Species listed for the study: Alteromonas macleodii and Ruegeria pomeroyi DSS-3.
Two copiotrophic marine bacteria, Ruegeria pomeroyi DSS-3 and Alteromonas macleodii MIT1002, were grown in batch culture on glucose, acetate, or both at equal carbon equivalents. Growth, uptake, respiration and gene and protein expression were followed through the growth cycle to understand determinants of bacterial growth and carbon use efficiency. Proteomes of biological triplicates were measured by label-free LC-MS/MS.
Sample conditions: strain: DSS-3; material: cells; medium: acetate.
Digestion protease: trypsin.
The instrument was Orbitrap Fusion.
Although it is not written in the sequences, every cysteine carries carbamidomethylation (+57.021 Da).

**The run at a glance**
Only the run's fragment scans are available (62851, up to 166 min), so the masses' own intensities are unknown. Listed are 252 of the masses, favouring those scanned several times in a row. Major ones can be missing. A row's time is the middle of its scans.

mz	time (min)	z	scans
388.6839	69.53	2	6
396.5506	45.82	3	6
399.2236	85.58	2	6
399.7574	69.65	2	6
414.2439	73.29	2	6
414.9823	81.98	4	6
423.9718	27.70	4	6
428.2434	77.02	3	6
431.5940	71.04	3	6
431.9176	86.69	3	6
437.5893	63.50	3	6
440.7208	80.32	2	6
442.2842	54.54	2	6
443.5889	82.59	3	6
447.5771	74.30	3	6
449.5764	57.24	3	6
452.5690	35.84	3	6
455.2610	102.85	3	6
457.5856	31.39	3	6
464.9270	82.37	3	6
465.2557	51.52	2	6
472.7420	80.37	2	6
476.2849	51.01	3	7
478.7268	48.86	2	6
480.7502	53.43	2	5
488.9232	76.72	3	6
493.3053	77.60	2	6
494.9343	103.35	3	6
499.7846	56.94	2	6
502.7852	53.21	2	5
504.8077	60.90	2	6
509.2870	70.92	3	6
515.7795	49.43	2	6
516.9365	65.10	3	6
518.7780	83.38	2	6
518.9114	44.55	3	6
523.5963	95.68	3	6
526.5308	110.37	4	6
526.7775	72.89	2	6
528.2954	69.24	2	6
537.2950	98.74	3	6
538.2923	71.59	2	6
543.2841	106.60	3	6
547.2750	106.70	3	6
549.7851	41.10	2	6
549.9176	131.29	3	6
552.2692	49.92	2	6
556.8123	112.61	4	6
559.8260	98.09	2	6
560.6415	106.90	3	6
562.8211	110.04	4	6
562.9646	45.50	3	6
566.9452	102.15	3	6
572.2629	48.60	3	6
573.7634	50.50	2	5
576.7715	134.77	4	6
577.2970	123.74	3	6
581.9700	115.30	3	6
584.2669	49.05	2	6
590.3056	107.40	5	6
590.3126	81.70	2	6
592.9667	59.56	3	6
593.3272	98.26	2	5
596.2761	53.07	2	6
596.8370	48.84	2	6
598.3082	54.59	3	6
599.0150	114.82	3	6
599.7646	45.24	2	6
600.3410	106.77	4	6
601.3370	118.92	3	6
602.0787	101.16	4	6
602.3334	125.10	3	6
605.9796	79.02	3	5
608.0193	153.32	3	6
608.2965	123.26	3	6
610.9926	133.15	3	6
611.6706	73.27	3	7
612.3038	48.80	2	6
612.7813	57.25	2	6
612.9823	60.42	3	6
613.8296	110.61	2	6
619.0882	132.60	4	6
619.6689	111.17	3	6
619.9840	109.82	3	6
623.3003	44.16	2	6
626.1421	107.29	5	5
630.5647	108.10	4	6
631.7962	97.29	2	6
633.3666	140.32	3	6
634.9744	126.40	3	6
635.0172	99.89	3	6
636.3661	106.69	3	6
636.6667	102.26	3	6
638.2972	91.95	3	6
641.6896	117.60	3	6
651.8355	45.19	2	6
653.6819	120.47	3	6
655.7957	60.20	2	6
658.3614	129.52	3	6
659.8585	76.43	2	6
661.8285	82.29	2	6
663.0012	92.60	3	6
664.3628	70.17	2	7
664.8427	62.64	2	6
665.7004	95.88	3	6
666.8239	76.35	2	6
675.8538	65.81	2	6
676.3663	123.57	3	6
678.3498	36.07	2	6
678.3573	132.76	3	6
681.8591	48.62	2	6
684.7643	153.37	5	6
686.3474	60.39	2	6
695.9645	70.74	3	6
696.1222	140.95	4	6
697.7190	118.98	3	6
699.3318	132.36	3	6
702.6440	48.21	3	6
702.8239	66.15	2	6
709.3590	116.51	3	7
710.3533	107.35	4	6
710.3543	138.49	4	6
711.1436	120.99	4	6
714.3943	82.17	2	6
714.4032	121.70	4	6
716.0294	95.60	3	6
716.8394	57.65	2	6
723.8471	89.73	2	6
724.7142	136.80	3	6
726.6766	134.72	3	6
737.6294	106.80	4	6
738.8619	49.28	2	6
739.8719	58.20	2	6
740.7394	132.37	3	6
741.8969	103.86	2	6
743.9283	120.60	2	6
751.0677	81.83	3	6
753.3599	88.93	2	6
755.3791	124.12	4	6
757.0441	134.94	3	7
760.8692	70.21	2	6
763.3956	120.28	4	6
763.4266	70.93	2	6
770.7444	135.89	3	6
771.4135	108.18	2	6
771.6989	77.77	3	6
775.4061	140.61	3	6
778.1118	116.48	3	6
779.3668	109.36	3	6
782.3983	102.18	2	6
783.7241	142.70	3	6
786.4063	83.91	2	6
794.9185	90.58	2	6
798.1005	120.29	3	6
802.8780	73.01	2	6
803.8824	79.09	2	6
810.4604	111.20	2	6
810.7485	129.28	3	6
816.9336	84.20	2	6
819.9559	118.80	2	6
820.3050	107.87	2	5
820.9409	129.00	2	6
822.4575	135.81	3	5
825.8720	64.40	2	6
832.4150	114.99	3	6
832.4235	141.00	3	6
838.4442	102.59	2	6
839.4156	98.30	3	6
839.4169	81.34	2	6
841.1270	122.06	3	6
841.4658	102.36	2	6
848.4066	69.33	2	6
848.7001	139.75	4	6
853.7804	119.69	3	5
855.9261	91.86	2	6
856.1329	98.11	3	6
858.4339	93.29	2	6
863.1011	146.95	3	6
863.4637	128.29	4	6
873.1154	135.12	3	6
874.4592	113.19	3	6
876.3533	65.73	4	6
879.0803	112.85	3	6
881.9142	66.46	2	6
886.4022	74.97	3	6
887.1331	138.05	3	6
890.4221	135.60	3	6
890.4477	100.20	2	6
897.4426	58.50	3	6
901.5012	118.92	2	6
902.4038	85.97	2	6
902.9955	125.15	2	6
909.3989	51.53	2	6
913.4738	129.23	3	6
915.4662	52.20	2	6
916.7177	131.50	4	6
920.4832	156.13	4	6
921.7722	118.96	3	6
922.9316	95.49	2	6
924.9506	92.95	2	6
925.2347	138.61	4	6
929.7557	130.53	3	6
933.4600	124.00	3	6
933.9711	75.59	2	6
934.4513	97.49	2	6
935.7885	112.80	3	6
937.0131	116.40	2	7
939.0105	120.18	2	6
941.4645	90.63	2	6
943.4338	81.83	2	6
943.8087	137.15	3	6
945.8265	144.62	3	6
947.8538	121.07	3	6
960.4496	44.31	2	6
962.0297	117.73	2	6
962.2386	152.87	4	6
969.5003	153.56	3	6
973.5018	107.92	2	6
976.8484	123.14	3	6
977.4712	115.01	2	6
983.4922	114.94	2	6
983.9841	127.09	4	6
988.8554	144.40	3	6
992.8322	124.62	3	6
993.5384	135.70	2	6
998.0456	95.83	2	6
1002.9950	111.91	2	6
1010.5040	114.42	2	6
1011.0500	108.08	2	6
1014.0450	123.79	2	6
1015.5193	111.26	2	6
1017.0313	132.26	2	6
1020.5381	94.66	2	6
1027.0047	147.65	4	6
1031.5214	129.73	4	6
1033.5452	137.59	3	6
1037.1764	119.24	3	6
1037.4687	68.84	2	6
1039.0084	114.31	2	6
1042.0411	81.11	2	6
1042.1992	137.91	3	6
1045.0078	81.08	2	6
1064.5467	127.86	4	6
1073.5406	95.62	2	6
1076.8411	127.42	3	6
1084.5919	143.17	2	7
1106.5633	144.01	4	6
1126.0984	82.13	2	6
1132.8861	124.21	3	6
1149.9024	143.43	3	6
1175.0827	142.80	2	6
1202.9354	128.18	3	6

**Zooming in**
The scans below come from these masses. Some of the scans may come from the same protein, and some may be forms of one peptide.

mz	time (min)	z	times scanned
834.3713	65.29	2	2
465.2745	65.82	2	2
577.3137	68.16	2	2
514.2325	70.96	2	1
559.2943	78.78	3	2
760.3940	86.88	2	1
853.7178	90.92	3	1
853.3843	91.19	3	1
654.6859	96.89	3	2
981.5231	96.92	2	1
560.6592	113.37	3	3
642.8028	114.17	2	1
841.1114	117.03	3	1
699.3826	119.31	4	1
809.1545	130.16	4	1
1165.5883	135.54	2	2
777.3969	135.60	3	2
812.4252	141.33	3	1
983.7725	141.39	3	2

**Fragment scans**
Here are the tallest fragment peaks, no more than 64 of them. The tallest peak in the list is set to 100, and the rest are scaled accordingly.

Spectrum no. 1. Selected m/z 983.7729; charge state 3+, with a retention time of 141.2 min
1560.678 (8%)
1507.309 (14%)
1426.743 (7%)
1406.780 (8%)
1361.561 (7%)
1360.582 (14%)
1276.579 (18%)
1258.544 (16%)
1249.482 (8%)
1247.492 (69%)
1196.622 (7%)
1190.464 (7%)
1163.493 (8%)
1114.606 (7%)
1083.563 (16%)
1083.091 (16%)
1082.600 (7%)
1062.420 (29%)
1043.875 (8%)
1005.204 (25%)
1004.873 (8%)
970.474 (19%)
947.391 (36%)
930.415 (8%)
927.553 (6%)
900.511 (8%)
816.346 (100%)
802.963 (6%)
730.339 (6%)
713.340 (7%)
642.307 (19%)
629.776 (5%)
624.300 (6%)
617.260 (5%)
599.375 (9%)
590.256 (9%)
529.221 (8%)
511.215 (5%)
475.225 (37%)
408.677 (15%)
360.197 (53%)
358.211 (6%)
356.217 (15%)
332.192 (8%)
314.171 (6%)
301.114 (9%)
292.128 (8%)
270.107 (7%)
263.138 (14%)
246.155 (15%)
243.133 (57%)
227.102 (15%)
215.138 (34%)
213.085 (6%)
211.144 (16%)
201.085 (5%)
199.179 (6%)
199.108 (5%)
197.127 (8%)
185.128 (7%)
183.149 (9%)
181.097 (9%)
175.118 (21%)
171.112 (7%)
Peptide candidates:
1) ASETGTIADMDALIEALGQDMPEDDGQR	fairly high
Fragment assignments: 175.118: y1; 360.197: y3; 475.225: y4; 590.256: y5; 816.346: y7; 408.677: y7++; 947.391: y8; 1062.420: y9; 1190.464: y10; 1247.492: y11; 1360.582: y12; 1560.678: y14; 1163.493: b12; 1276.579: b13; 270.107: b3-H2O; 529.221: b6-H2O; 642.307: b7-H2O; 713.340: b8-H2O; 1258.544: b13-H2O; 171.112: int(LG); 185.128: int(IA); 197.127: int(TI-H2O); 199.108: int(PE-CO); 201.085: int(EA); 215.138: int(TI); 227.102: int(PE); 243.133: int(IE); 301.114: int(GQD); 314.171: int(IEA); 356.217: int(LIE)

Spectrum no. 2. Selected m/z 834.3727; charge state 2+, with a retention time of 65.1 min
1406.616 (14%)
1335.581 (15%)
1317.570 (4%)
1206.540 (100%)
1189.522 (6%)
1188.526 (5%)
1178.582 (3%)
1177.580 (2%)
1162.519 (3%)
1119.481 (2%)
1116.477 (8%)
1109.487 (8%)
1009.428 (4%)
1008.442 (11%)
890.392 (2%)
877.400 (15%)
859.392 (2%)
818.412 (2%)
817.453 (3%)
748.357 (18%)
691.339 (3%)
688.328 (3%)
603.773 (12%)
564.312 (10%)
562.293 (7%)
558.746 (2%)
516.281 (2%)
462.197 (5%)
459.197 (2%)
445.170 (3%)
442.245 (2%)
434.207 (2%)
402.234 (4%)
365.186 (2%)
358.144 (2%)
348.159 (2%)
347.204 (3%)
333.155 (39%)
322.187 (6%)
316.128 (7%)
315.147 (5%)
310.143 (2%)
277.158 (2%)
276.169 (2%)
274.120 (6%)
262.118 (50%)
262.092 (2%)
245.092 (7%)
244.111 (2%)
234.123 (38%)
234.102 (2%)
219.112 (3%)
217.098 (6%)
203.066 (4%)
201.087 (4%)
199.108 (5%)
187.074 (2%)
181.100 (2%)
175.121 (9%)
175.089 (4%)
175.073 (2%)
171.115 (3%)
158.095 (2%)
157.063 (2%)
Peptide candidates:
1) NFAEPTMEGETNATR	high
Fragment assignments: 175.121: y1; 276.169: y2; 347.204: y3; 562.293: y5; 691.339: y6; 748.357: y7; 877.400: y8; 1008.442: y9; 1109.487: y10; 1206.540: y11; 603.773: y11++; 1335.581: y12; 1406.616: y13; 262.118: b2; 333.155: b3; 462.197: b4; 158.095: y1-NH3; 859.392: y8-H2O; 1188.526: y11-H2O; 1189.522: y11-NH3; 1317.570: y12-H2O; 244.111: b2-H2O; 245.092: b2-NH3; 315.147: b3-H2O; 316.128: b3-NH3; 445.170: b4-NH3; 234.123: a2; 199.108: int(PT); 201.087: int(AE); 219.112: int(FA)

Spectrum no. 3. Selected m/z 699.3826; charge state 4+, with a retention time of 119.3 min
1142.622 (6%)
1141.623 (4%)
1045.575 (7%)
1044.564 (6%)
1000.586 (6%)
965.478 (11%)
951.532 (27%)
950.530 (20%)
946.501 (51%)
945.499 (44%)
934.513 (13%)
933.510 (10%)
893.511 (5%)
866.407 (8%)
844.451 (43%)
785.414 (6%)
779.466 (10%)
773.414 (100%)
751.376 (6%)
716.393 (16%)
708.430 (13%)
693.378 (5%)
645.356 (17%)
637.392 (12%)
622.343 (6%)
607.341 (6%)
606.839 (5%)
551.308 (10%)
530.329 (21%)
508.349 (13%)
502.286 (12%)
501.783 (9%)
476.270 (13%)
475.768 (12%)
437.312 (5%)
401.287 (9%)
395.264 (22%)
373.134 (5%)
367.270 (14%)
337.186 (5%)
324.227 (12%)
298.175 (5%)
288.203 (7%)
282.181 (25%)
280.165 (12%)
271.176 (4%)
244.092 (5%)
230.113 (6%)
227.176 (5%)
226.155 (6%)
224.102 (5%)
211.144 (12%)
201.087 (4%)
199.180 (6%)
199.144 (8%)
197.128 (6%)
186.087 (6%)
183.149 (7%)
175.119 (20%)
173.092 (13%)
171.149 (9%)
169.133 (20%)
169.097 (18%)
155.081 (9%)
Peptide candidates:
1) VVLLLGHNPGIAEFAGQIVDEAPAHAR	fairly high
Fragment assignments: 175.119: y1; 551.308: y5; 622.343: y6; 751.376: y7; 866.407: y8; 965.478: y9; 199.144: b2; 1000.586: b10; 171.149: a2

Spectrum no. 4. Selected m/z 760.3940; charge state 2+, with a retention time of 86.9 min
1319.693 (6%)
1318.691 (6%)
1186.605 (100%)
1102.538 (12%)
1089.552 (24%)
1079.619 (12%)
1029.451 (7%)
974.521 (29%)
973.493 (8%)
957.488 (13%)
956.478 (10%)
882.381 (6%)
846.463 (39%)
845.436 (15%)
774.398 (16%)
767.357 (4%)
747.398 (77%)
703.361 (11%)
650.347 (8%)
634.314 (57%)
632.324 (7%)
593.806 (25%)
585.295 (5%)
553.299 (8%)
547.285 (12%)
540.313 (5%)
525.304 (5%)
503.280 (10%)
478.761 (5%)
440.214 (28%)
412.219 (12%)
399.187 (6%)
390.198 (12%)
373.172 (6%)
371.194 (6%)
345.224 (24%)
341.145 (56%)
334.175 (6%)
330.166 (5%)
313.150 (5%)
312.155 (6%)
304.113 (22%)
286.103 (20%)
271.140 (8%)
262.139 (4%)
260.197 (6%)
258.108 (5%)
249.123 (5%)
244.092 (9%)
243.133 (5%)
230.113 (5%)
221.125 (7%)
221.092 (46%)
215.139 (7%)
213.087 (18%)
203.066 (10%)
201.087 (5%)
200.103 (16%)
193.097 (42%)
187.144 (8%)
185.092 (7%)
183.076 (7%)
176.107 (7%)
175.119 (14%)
Peptide candidates:
1) GYLPDQVISSDAVR	high
Fragment assignments: 175.119: y1; 345.224: y3; 547.285: y5; 634.314: y6; 747.398: y7; 846.463: y8; 974.521: y9; 1089.552: y10; 1186.605: y11; 593.806: y11++; 650.347: y12++; 221.092: b2; 334.175: b3; 973.493: b9; 478.761: y9-H2O++; 585.295: y11-NH3++; 956.478: b9-NH3; 193.097: a2; 185.092: int(PD-CO); 213.087: int(PD); 244.092: int(DQ); 341.145: int(PDQ); 373.172: int(SDAV); 440.214: int(PDQV); 553.299: int(PDQVI)
Looks chimeric with: SDTLEQAAAELNEK/2 at m/z 759.87, with 203.066: b2; 304.113: b3; 390.198: y3; 503.280: y4; 632.324: y5; 703.361: y6; 774.398: y7; 845.436: y8; 1102.538: y10

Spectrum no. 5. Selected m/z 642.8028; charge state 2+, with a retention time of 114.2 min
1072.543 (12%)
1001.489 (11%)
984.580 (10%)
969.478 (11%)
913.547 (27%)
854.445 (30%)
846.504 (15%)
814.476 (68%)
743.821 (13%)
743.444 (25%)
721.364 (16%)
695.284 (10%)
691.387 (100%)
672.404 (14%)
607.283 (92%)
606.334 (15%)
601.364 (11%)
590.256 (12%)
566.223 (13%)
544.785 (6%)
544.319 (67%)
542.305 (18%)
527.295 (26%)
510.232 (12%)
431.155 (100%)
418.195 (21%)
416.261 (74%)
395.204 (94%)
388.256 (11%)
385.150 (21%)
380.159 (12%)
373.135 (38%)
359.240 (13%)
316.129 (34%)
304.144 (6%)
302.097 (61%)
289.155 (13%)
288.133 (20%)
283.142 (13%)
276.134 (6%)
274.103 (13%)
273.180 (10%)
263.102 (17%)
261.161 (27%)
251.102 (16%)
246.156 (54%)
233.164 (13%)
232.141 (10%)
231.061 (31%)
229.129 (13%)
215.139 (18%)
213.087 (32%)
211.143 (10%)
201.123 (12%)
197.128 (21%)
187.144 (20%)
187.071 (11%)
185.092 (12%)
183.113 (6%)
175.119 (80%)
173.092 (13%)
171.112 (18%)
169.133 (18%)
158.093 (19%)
Peptide candidates:
1) [-17.0265]-QGFDYFQGIAR	high
Fragment assignments: 175.119: y1; 246.156: y2; 359.240: y3; 416.261: y4; 544.319: y5; 691.387: y6; 854.445: y7; 969.478: y8; 316.129: b3; 431.155: b4; 158.093: y1-NH3; 229.129: y2-NH3; 527.295: y5-NH3; 288.133: a3

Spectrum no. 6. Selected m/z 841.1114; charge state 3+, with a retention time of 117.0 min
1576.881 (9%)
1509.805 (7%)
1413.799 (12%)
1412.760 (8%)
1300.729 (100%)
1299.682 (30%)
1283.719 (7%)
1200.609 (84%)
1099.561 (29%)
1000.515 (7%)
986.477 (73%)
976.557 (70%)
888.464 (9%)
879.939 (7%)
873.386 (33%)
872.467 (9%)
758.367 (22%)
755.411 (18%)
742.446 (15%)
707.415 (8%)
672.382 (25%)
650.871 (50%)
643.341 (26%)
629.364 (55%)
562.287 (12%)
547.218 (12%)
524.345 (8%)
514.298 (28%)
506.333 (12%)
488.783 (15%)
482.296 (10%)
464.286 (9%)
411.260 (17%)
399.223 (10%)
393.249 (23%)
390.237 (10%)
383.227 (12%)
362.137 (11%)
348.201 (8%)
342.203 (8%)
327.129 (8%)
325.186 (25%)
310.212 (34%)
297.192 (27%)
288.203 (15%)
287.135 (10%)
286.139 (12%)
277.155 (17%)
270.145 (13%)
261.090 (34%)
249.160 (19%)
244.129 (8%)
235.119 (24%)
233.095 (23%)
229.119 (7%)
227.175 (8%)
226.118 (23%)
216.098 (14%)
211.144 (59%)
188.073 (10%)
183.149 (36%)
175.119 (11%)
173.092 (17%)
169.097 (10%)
Peptide candidates:
1) METNAGDLIYIPAGVPHLPINTGK	fairly high
Fragment assignments: 629.364: y6; 742.446: y7; 976.557: y9; 488.783: y9++; 1300.729: y13; 650.871: y13++; 707.415: y14++; 1576.881: y15; 261.090: b2; 362.137: b3; 547.218: b5; 514.298: y5-H2O; 1283.719: y13-NH3; 233.095: a2; 226.118: int(PAG); 286.139: int(GDL); 287.135: int(TNA); 325.186: int(PIN); 342.203: int(DLI); 348.201: int(PHL); 390.237: int(LIY); 399.223: int(GDLI); 672.382: int(PHLPIN)

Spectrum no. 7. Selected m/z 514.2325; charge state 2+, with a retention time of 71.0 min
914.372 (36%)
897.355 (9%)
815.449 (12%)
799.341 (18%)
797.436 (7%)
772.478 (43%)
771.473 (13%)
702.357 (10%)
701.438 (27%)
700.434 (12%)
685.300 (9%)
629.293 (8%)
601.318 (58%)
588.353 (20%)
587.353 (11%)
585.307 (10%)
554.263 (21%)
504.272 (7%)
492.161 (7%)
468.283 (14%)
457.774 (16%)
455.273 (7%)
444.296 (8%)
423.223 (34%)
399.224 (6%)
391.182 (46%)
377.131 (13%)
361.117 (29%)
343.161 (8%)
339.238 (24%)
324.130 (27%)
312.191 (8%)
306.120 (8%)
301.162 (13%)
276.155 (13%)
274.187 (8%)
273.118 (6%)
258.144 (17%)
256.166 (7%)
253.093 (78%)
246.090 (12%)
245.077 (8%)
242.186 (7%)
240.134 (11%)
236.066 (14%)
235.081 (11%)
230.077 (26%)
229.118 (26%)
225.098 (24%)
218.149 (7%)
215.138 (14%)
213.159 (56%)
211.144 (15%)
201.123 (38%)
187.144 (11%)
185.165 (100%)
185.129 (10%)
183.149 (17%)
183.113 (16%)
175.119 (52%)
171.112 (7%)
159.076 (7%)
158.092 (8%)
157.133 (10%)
Peptide candidates:
1) IDNMMFEK	high
Fragment assignments: 276.155: y2; 423.223: y3; 554.263: y4; 685.300: y5; 799.341: y6; 914.372: y7; 229.118: b2; 343.161: b3; 258.144: y2-H2O; 201.123: a2

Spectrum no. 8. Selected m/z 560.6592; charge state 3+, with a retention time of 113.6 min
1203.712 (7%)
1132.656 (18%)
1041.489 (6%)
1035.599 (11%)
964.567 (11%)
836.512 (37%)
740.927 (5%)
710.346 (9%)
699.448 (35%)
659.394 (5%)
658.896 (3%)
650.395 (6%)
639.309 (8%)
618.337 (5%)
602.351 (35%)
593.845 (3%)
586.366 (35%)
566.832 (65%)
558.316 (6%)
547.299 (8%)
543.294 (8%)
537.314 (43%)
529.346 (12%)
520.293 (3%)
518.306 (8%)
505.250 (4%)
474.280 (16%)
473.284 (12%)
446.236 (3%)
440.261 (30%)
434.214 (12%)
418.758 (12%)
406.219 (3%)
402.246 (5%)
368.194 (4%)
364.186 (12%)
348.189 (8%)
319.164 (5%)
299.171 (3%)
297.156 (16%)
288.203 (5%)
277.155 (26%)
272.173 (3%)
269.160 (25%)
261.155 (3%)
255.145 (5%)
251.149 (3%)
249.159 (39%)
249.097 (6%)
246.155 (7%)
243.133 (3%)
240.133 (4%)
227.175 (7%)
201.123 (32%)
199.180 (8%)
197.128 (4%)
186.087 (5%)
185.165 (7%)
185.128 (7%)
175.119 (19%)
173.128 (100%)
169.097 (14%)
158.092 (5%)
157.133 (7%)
Peptide candidates:
1) SLYLAPAQHILANLR	high
Fragment assignments: 175.119: y1; 288.203: y2; 402.246: y3; 473.284: y4; 586.366: y5; 699.448: y6; 836.512: y7; 418.758: y7++; 964.567: y8; 1035.599: y9; 518.306: y9++; 1132.656: y10; 566.832: y10++; 602.351: y11++; 658.896: y12++; 201.123: b2; 364.186: b3; 158.092: y1-NH3; 558.316: y10-NH3++; 173.128: a2; 157.133: int(LA-CO); 169.097: int(AP); 185.128: int(LA); 186.087: int(AN); 199.180: int(IL-CO); 227.175: int(IL); 240.133: int(APA); 249.159: int(LY-CO); 251.149: int(HI); 277.155: int(LY); 297.156: int(PAQ); 299.171: int(LAN); 348.189: int(YLA); 368.194: int(APAQ); 434.214: int(PAQH); 547.299: int(PAQHI)

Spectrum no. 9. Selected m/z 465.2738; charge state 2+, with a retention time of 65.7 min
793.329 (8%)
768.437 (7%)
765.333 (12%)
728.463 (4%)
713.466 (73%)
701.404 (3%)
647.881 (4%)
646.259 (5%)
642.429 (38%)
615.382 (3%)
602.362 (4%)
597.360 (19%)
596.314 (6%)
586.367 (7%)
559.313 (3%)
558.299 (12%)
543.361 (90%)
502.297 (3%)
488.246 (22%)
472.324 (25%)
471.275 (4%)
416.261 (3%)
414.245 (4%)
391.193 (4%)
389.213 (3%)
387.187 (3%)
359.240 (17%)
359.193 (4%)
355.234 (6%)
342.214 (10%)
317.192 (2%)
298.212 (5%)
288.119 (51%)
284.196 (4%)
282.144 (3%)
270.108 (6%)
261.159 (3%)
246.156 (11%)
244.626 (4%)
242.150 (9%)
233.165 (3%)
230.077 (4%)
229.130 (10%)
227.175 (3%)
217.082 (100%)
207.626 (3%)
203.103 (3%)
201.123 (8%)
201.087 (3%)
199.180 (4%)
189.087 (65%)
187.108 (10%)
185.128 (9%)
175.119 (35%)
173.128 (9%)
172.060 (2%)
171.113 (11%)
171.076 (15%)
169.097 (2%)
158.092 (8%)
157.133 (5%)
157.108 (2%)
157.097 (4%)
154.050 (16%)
Peptide candidates:
1) SEAVAILAR	high
Fragment assignments: 175.119: y1; 246.156: y2; 359.240: y3; 472.324: y4; 543.361: y5; 642.429: y6; 713.466: y7; 217.082: b2; 288.119: b3; 387.187: b4; 157.108: y1-H2O; 158.092: y1-NH3; 229.130: y2-NH3; 342.214: y3-NH3; 270.108: b3-H2O; 189.087: a2; 359.193: a4; 157.133: int(AI-CO); 171.113: int(AV); 185.128: int(AI); 199.180: int(IL-CO); 201.087: int(EA); 227.175: int(IL); 242.150: int(AVA); 284.196: int(VAI); 298.212: int(AIL); 355.234: int(AVAI)
Looks chimeric with: TTGIRVPLSGPAAR/3 at m/z 465.94, with 203.103: b2; 317.192: y3; 414.245: y4; 558.299: y6; 768.437: y8

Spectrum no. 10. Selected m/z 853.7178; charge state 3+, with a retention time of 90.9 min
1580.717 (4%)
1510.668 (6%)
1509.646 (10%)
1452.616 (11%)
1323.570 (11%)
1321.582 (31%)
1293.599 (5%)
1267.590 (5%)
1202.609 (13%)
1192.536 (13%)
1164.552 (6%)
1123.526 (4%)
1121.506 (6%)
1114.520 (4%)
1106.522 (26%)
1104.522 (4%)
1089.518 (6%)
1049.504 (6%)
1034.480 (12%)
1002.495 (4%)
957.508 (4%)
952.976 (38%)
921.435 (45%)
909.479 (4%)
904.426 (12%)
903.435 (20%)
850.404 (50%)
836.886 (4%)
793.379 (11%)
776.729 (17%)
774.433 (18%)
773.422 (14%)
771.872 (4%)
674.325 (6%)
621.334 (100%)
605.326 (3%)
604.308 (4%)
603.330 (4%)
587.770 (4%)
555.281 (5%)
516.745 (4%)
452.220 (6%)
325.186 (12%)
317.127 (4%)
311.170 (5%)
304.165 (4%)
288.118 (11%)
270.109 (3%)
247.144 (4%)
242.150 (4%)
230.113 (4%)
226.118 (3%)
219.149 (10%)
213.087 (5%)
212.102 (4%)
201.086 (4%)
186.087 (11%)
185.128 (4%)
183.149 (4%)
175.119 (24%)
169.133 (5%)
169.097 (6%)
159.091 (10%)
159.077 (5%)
Peptide candidates:
1) TRETWTQMSAEMGQAGGDPTFTR selected as M+1	high
Fragment assignments: 175.119: y1; 621.334: y5; 311.170: y5++; 793.379: y7; 850.404: y8; 921.435: y9; 1049.504: y10; 1106.522: y11; 674.325: b5; 903.435: b7; 452.220: b7++; 1034.480: b8; 1121.506: b9; 1192.536: b10; 1321.582: b11; 1452.616: b12; 1509.646: b13; 603.330: y5-H2O; 604.308: y5-NH3; 904.426: y9-NH3; 516.745: y10-NH3++; 587.770: b10-H2O++; 1164.552: a10; 159.077: int(SA); 186.087: int(GQ); 201.086: int(AE); 212.102: int(TQ-H2O); 213.087: int(DP); 230.113: int(TQ); 270.109: int(GDP); 288.118: int(SAE); 317.127: int(MGQ); 159.091: imm(W)

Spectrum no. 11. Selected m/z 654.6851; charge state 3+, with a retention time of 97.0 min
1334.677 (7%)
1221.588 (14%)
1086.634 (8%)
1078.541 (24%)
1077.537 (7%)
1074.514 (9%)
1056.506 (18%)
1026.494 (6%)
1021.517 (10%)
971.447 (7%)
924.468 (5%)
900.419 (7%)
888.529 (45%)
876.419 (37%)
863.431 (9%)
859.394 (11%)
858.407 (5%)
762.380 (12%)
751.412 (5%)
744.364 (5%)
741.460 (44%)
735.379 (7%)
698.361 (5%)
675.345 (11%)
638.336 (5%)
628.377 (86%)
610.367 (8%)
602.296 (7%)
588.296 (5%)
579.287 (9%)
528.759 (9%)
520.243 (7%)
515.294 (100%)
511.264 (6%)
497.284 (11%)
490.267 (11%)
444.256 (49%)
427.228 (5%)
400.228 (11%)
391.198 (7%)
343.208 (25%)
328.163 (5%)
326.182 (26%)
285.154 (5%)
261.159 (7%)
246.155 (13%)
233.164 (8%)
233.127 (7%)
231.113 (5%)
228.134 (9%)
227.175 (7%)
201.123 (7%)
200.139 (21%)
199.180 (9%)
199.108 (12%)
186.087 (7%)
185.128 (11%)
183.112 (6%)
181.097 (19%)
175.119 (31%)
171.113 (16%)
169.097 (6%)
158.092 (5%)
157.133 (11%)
Peptide candidates:
1) KFDVGQSNPTFLLATPAR	high
Fragment assignments: 175.119: y1; 246.155: y2; 343.208: y3; 444.256: y4; 515.294: y5; 628.377: y6; 741.460: y7; 888.529: y8; 1086.634: y10; 391.198: b3; 490.267: b4; 675.345: b6; 762.380: b7; 876.419: b8; 1074.514: b10; 1221.588: b11; 1334.677: b12; 158.092: y1-NH3; 326.182: y3-NH3; 427.228: y4-NH3; 497.284: y5-H2O; 610.367: y6-H2O; 744.364: b7-H2O; 858.407: b8-H2O; 859.394: b8-NH3; 1056.506: b10-H2O; 528.759: b10-H2O++; 602.296: b11-H2O++; 157.133: int(LA-CO); 169.097: int(PA); 171.113: int(PT-CO); 181.097: int(PT-H2O); 185.128: int(LA); 186.087: int(GQ); 199.108: int(PT); 199.180: int(LL-CO); 227.175: int(LL); 233.164: int(FL-CO); 261.159: int(FL); 285.154: int(VGQ)

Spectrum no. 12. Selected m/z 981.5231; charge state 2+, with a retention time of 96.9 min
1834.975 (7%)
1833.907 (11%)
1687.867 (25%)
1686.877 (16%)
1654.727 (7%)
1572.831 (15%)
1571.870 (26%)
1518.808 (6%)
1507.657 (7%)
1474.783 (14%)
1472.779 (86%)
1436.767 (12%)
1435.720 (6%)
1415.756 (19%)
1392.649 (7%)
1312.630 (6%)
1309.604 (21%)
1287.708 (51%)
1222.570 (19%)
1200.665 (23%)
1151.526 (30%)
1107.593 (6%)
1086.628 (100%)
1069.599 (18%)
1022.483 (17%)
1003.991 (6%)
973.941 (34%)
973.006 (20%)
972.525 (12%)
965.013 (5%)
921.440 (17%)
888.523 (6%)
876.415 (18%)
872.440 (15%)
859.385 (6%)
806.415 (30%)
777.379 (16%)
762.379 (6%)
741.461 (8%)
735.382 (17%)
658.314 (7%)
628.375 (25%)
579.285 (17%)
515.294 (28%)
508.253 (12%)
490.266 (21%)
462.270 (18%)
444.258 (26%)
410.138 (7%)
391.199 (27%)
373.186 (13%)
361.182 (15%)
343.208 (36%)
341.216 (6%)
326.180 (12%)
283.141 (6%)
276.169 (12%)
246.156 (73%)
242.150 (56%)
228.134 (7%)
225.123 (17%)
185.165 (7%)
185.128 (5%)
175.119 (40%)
Same neutral mass as scan 11, in a different charge state and at about the same time. Shared peaks include that scan's y2, y3, y4, y5, y6, y7, y8 and y10.
Peptide candidates:
1) KFDVGQSNPTFLLATPAR	high
Fragment assignments: 175.119: y1; 246.156: y2; 343.208: y3; 444.258: y4; 515.294: y5; 628.375: y6; 741.461: y7; 888.523: y8; 1086.628: y10; 1200.665: y11; 1287.708: y12; 1415.756: y13; 1472.779: y14; 1571.870: y15; 1686.877: y16; 276.169: b2; 391.199: b3; 490.266: b4; 762.379: b7; 876.415: b8; 1518.808: b14; 326.180: y3-NH3; 1069.599: y10-NH3; 373.186: b3-H2O; 658.314: b6-NH3; 859.385: b8-NH3; 462.270: a4; 972.525: precursor-H2O++; 973.006: precursor-NH3++; 185.128: int(LA); 1687.867: y16 13C

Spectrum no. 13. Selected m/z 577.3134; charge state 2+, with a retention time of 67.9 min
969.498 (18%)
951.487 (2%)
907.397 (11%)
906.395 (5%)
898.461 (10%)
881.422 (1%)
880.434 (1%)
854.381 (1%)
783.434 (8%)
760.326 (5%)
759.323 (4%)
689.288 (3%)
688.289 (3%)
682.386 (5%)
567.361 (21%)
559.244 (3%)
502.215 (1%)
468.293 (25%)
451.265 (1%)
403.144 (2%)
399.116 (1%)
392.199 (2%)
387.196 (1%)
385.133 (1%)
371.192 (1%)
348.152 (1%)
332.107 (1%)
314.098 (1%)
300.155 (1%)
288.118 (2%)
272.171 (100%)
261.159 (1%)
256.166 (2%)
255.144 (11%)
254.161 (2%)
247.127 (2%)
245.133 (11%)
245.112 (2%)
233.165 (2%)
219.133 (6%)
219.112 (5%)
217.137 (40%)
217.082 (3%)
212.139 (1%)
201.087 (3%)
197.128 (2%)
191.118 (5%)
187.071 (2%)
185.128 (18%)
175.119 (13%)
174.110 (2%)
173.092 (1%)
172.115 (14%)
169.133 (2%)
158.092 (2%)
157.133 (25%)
Peptide candidates:
1) ALADTDVPVPR	high
Fragment assignments: 175.119: y1; 272.171: y2; 468.293: y4; 567.361: y5; 682.386: y6; 783.434: y7; 898.461: y8; 969.498: y9; 185.128: b2; 256.166: b3; 371.192: b4; 158.092: y1-NH3; 254.161: y2-H2O; 255.144: y2-NH3; 451.265: y4-NH3; 951.487: y9-H2O; 157.133: a2; 169.133: int(VP-CO); 187.071: int(AD); 197.128: int(VP); 217.082: int(DT); 288.118: int(ADT); 300.155: int(LAD); 314.098: int(DTD-H2O); 332.107: int(DTD); 403.144: int(ADTD)
Looks chimeric with: MIFAEGDDPR/2 at m/z 575.76, with 245.133: b2; 387.196: y3; 392.199: b3; 559.244: y5; 688.289: y6; 759.323: y7; 906.395: y8

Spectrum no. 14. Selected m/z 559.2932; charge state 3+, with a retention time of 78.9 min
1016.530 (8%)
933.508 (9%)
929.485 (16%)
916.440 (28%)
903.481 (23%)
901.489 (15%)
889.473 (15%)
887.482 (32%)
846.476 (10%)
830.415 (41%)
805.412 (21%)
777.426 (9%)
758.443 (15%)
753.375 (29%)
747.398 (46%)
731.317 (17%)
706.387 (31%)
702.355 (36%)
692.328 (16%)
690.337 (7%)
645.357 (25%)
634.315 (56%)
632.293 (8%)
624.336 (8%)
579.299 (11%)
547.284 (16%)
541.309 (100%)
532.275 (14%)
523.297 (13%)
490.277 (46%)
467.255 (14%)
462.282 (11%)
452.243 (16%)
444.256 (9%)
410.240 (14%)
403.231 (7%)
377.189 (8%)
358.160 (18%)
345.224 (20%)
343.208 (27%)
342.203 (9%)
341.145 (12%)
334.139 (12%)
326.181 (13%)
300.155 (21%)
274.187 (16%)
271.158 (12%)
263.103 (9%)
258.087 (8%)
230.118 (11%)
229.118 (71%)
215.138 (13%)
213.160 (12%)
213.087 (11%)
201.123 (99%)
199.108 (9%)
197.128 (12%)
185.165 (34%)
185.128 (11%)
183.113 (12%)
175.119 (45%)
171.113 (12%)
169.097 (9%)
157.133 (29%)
Relative to scan 4, this peptide measures about 156.08 Da heavier. Shared peaks include that scan's y1, y3, y5, y6 and y7.
Peptide candidates:
1) RGYLPDQVISSDAVR	fairly high
Fragment assignments: 175.119: y1; 274.187: y2; 345.224: y3; 547.284: y5; 634.315: y6; 747.398: y7; 377.189: b3; 490.277: b4; 702.355: b6; 830.415: b7; 929.485: b8; 462.282: a4; 901.489: a8; 341.145: int(PDQ)

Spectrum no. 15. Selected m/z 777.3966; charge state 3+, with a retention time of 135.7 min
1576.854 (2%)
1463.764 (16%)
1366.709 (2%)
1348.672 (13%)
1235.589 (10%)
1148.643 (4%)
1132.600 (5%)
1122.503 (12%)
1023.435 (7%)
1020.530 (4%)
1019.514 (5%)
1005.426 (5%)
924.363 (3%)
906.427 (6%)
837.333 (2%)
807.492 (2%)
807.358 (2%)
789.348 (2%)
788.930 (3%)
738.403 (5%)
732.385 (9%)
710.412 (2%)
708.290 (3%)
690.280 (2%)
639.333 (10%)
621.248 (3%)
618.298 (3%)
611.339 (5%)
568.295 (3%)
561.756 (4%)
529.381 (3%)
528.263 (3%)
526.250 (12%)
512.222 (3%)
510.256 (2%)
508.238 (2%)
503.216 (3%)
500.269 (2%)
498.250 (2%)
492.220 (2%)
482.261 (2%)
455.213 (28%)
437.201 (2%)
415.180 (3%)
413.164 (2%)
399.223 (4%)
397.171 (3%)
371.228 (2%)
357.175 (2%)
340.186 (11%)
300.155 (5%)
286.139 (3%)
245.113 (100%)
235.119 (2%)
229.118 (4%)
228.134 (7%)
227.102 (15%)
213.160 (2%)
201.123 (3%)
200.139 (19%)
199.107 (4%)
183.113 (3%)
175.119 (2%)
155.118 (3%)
Peptide candidates:
1) TDPHEQESVVLLPELDALVPE	fairly high
Fragment assignments: 245.113: y2; 708.290: b6; 837.333: b7; 924.363: b8; 1023.435: b9; 512.222: b9++; 1122.503: b10; 561.756: b10++; 1235.589: b11; 618.298: b11++; 1348.672: b12; 227.102: y2-H2O; 738.403: y7-H2O; 690.280: b6-H2O; 1005.426: b9-H2O; 503.216: b9-H2O++; 286.139: a3; 201.123: int(LD-CO); 213.160: int(VL); 229.118: int(LD); 235.119: int(PH); 300.155: int(LDA); 340.186: int(LPE); 399.223: int(DALV); 455.213: int(PELD); 492.220: int(PHEQ); 526.250: int(PELDA); 639.333: int(PELDAL)
Looks chimeric with: NIEGLDILPSMGANVYDILKR/3 at m/z 777.75, with 175.119: y1; 228.134: b2; 357.175: b3; 529.381: y4; 1148.643: y10; 1366.709: y12; 1463.764: y13; 1576.854: y14

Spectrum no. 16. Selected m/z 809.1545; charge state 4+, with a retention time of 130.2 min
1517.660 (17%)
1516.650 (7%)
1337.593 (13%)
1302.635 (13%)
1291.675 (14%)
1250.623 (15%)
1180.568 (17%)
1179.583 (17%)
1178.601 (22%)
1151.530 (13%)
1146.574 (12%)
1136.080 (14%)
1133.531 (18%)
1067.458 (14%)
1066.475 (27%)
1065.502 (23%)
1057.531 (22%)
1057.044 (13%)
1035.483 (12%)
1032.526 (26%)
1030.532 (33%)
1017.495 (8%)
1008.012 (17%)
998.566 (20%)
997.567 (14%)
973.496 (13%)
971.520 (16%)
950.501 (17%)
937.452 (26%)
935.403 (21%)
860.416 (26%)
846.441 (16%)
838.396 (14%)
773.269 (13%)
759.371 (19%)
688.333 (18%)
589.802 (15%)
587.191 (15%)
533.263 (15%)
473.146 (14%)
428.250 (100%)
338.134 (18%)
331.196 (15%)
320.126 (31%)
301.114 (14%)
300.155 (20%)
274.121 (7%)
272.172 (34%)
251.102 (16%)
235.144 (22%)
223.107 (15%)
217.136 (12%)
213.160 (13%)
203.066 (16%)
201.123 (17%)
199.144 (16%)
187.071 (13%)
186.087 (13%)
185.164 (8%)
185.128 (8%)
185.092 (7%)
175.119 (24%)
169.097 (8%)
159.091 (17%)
Peptide candidates:
1) SDTTQSLDLSAVDAYLRDHLPGYAGPLEAR selected as M+2	low
Fragment assignments: 175.119: y1; 1030.532: y10; 1057.044: y19++; 1136.080: y21++; 203.066: b2

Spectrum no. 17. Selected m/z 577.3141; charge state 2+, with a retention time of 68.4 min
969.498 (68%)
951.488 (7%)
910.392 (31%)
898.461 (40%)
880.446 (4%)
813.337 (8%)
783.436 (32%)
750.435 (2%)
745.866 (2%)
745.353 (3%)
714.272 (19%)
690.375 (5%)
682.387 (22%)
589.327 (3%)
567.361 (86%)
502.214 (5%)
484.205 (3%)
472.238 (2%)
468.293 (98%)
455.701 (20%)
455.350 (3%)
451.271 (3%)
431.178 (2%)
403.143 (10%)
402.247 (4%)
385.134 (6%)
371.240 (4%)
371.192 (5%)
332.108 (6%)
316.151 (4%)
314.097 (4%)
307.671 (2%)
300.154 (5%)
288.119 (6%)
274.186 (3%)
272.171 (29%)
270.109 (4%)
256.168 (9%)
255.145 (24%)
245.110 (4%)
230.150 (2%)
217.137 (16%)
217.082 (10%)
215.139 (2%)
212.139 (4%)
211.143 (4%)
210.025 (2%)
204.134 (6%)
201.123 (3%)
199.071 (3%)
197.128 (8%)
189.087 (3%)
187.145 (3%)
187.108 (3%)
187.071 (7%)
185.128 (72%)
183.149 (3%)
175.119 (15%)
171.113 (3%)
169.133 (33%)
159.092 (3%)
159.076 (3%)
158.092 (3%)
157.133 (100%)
Same precursor as scan 13 and at about the same time. Shared peaks include scan 13's y1, y2, y4, y5, y6, y7, y8 and y9.
Peptide candidates:
1) ALADTDVPVPR	high
Fragment assignments: 175.119: y1; 272.171: y2; 371.240: y3; 468.293: y4; 567.361: y5; 682.387: y6; 783.436: y7; 898.461: y8; 969.498: y9; 185.128: b2; 256.168: b3; 371.192: b4; 472.238: b5; 158.092: y1-NH3; 255.145: y2-NH3; 451.271: y4-NH3; 880.446: y8-H2O; 951.488: y9-H2O; 157.133: a2; 159.076: int(AD-CO); 169.133: int(VP-CO); 187.071: int(AD); 189.087: int(DT-CO); 197.128: int(VP); 199.071: int(DT-H2O); 217.082: int(DT); 270.109: int(ADT-H2O); 288.119: int(ADT); 300.154: int(LAD); 314.097: int(DTD-H2O); 316.151: int(TDV); 332.108: int(DTD); 403.143: int(ADTD); 431.178: int(DTDV)

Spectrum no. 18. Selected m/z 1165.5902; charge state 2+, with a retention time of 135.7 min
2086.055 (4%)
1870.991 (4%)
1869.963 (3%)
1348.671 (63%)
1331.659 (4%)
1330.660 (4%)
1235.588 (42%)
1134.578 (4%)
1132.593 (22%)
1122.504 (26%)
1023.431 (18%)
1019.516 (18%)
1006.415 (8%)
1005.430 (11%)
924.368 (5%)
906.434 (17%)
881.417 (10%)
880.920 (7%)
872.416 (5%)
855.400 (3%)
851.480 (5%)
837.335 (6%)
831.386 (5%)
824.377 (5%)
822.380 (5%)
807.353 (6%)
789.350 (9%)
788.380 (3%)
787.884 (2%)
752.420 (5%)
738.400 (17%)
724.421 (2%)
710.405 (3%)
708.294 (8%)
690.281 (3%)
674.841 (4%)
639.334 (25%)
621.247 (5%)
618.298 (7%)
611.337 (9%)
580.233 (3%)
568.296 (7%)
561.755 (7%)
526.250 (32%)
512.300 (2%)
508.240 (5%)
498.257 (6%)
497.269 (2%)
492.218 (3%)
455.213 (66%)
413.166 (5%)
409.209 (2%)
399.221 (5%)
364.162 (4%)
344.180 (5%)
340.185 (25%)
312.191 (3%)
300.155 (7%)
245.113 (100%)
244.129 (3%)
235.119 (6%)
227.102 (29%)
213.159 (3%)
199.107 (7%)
Same neutral mass as scan 15, in a different charge state and at about the same time. The peaks in common include that scan's b8, b9, b10, b10++, b11, b11++, b12 and y2.
Peptide candidates:
1) TDPHEQESVVLLPELDALVPE	high
Fragment assignments: 245.113: y2; 344.180: y3; 580.233: b5; 708.294: b6; 837.335: b7; 924.368: b8; 1023.431: b9; 1122.504: b10; 561.755: b10++; 1235.588: b11; 618.298: b11++; 1348.671: b12; 674.841: b12++; 787.884: b14++; 2086.055: b19; 227.102: y2-H2O; 738.400: y7-H2O; 690.281: b6-H2O; 1005.430: b9-H2O; 1006.415: b9-NH3; 1330.660: b12-H2O; 213.159: int(VL); 235.119: int(PH); 300.155: int(LDA); 340.185: int(LPE); 364.162: int(PHE); 399.221: int(DALV); 455.213: int(PELD); 492.218: int(PHEQ); 526.250: int(PELDA); 639.334: int(PELDAL); 788.380: b14++ 13C; 1331.659: b12-H2O 13C

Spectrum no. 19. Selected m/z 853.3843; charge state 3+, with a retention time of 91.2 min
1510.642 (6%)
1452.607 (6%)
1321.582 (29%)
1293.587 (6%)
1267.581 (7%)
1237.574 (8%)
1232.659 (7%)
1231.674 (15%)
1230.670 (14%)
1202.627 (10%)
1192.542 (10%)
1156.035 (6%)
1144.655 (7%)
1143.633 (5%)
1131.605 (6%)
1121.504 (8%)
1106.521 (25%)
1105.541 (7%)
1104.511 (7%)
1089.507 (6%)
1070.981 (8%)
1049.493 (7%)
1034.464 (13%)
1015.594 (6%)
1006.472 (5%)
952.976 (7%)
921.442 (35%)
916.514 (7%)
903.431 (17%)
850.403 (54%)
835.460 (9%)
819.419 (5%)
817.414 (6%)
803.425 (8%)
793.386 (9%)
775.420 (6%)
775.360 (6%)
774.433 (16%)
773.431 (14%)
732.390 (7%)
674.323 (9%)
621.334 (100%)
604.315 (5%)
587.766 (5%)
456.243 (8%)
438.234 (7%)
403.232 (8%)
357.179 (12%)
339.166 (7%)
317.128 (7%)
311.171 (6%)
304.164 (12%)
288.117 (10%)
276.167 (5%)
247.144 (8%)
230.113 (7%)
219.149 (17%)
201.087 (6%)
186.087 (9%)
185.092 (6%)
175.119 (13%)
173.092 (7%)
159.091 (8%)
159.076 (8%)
Peptide candidates:
1) TRETWTQMSAEMGQAGGDPTFTR	high
Fragment assignments: 175.119: y1; 276.167: y2; 621.334: y5; 311.171: y5++; 793.386: y7; 850.403: y8; 921.442: y9; 1049.493: y10; 1106.521: y11; 674.323: b5; 903.431: b7; 1034.464: b8; 1121.504: b9; 1192.542: b10; 1321.582: b11; 587.766: b10-H2O++; 1006.472: a8; 1293.587: a11; 159.076: int(SA); 173.092: int(AE-CO); 186.087: int(GQ); 201.087: int(AE); 230.113: int(TQ); 288.117: int(SAE); 317.128: int(MGQ); 159.091: imm(W)

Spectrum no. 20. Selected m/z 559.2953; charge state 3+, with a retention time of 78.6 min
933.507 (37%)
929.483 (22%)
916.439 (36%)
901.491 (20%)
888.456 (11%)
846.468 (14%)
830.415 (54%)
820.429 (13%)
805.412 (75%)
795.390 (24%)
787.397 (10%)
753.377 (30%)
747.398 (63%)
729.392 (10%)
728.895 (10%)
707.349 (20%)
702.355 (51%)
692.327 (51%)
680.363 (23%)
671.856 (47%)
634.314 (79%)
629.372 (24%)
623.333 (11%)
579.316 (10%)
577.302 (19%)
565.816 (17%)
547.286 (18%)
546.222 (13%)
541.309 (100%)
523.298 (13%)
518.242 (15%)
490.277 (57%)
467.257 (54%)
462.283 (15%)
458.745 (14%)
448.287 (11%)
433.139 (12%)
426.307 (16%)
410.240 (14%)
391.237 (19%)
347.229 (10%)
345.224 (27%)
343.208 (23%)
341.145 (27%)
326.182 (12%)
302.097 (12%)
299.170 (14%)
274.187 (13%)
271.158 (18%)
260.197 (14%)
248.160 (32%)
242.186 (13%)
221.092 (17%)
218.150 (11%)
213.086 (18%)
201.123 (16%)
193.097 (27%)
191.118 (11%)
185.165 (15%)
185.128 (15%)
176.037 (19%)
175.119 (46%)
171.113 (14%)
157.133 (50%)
The same precursor as scan 14 and at about the same time. Shared peaks include that scan's b7, b8, y1, y2, y3, y5, y6 and y7.
Peptide candidates:
1) RGYLPDQVISSDAVR	high
Fragment assignments: 175.119: y1; 274.187: y2; 345.224: y3; 547.286: y5; 634.314: y6; 747.398: y7; 846.468: y8; 490.277: b4; 702.355: b6; 830.415: b7; 929.483: b8; 729.392: y7-H2O; 462.283: a4; 901.491: a8; 341.145: int(PDQ)

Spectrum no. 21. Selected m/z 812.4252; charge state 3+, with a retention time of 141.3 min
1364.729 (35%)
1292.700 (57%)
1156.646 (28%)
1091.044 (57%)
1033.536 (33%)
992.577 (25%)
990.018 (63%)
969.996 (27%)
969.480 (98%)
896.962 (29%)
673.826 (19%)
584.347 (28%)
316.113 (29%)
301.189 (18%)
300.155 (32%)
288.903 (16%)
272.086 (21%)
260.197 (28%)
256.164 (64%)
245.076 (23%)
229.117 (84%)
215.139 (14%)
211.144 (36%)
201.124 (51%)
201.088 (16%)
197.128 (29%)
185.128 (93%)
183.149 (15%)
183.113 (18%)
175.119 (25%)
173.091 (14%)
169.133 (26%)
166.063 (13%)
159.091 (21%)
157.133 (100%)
Peptide candidates: unidentified

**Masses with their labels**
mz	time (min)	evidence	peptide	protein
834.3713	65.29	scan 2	NFAEPTMEGETNATR	Phosphotransferase family protein (Q5LS08)
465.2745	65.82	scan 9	SEAVAILAR	Cupin type-2 domain-containing protein (Q5LSI4)
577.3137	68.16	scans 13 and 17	ALADTDVPVPR	Phosphotransferase family protein (Q5LS08)
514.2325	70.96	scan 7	IDNMMFEK	Phosphotransferase family protein (Q5LS08)
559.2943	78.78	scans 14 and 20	RGYLPDQVISSDAVR	Phosphoglycerate mutase family protein (Q5LW20)
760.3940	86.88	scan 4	GYLPDQVISSDAVR	Phosphoglycerate mutase family protein (Q5LW20)
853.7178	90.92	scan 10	TRETWTQMSAEMGQAGGDPTFTR selected as M+1	Phosphoglycerate mutase family protein (Q5LW20)
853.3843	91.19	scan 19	TRETWTQMSAEMGQAGGDPTFTR	Phosphoglycerate mutase family protein (Q5LW20)
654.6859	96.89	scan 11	KFDVGQSNPTFLLATPAR	Phosphotransferase family protein (Q5LS08)
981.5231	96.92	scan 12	KFDVGQSNPTFLLATPAR	Phosphotransferase family protein (Q5LS08)
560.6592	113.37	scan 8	SLYLAPAQHILANLR	Phosphoglycerate mutase family protein (Q5LW20)
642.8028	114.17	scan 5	[-17.0265]-QGFDYFQGIAR	Cupin type-2 domain-containing protein (Q5LSI4)
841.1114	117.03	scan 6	METNAGDLIYIPAGVPHLPINTGK	Cupin type-2 domain-containing protein (Q5LSI4)
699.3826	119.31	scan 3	VVLLLGHNPGIAEFAGQIVDEAPAHAR	Phosphoglycerate mutase family protein (Q5LW20)
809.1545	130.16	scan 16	SDTTQSLDLSAVDAYLRDHLPGYAGPLEAR selected as M+2 (uncertain)	Phosphotransferase family protein (Q5LS08), if the peptide is right
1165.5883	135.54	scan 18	TDPHEQESVVLLPELDALVPE	Cupin type-2 domain-containing protein (Q5LSI4)
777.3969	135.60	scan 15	TDPHEQESVVLLPELDALVPE	Cupin type-2 domain-containing protein (Q5LSI4)
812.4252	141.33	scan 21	unassigned	-
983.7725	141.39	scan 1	ASETGTIADMDALIEALGQDMPEDDGQR	Phosphotransferase family protein (Q5LS08)

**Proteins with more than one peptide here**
- Scans 1, 2, 7, 11, 12, 13 and 17: 5 peptides of Phosphotransferase family protein (SPO1962, Q5LS08). These scans cover residues 32-49, 77-87, 112-126, 173-200 and 209-216 of its 342 residues. Scan 16 may belong here too.
- Scans 3, 4, 8, 10, 14, 19 and 20: 5 peptides of Phosphoglycerate mutase family protein (SPO0523, Q5LW20). These scans cover residues 45-97 and 103-129 of its 169 residues.
- Scans 5, 6, 9, 15 and 18: 4 peptides of Cupin type-2 domain-containing protein (SPO1784, Q5LSI4). These scans cover residues 22-32 and 84-137 of its 137 residues.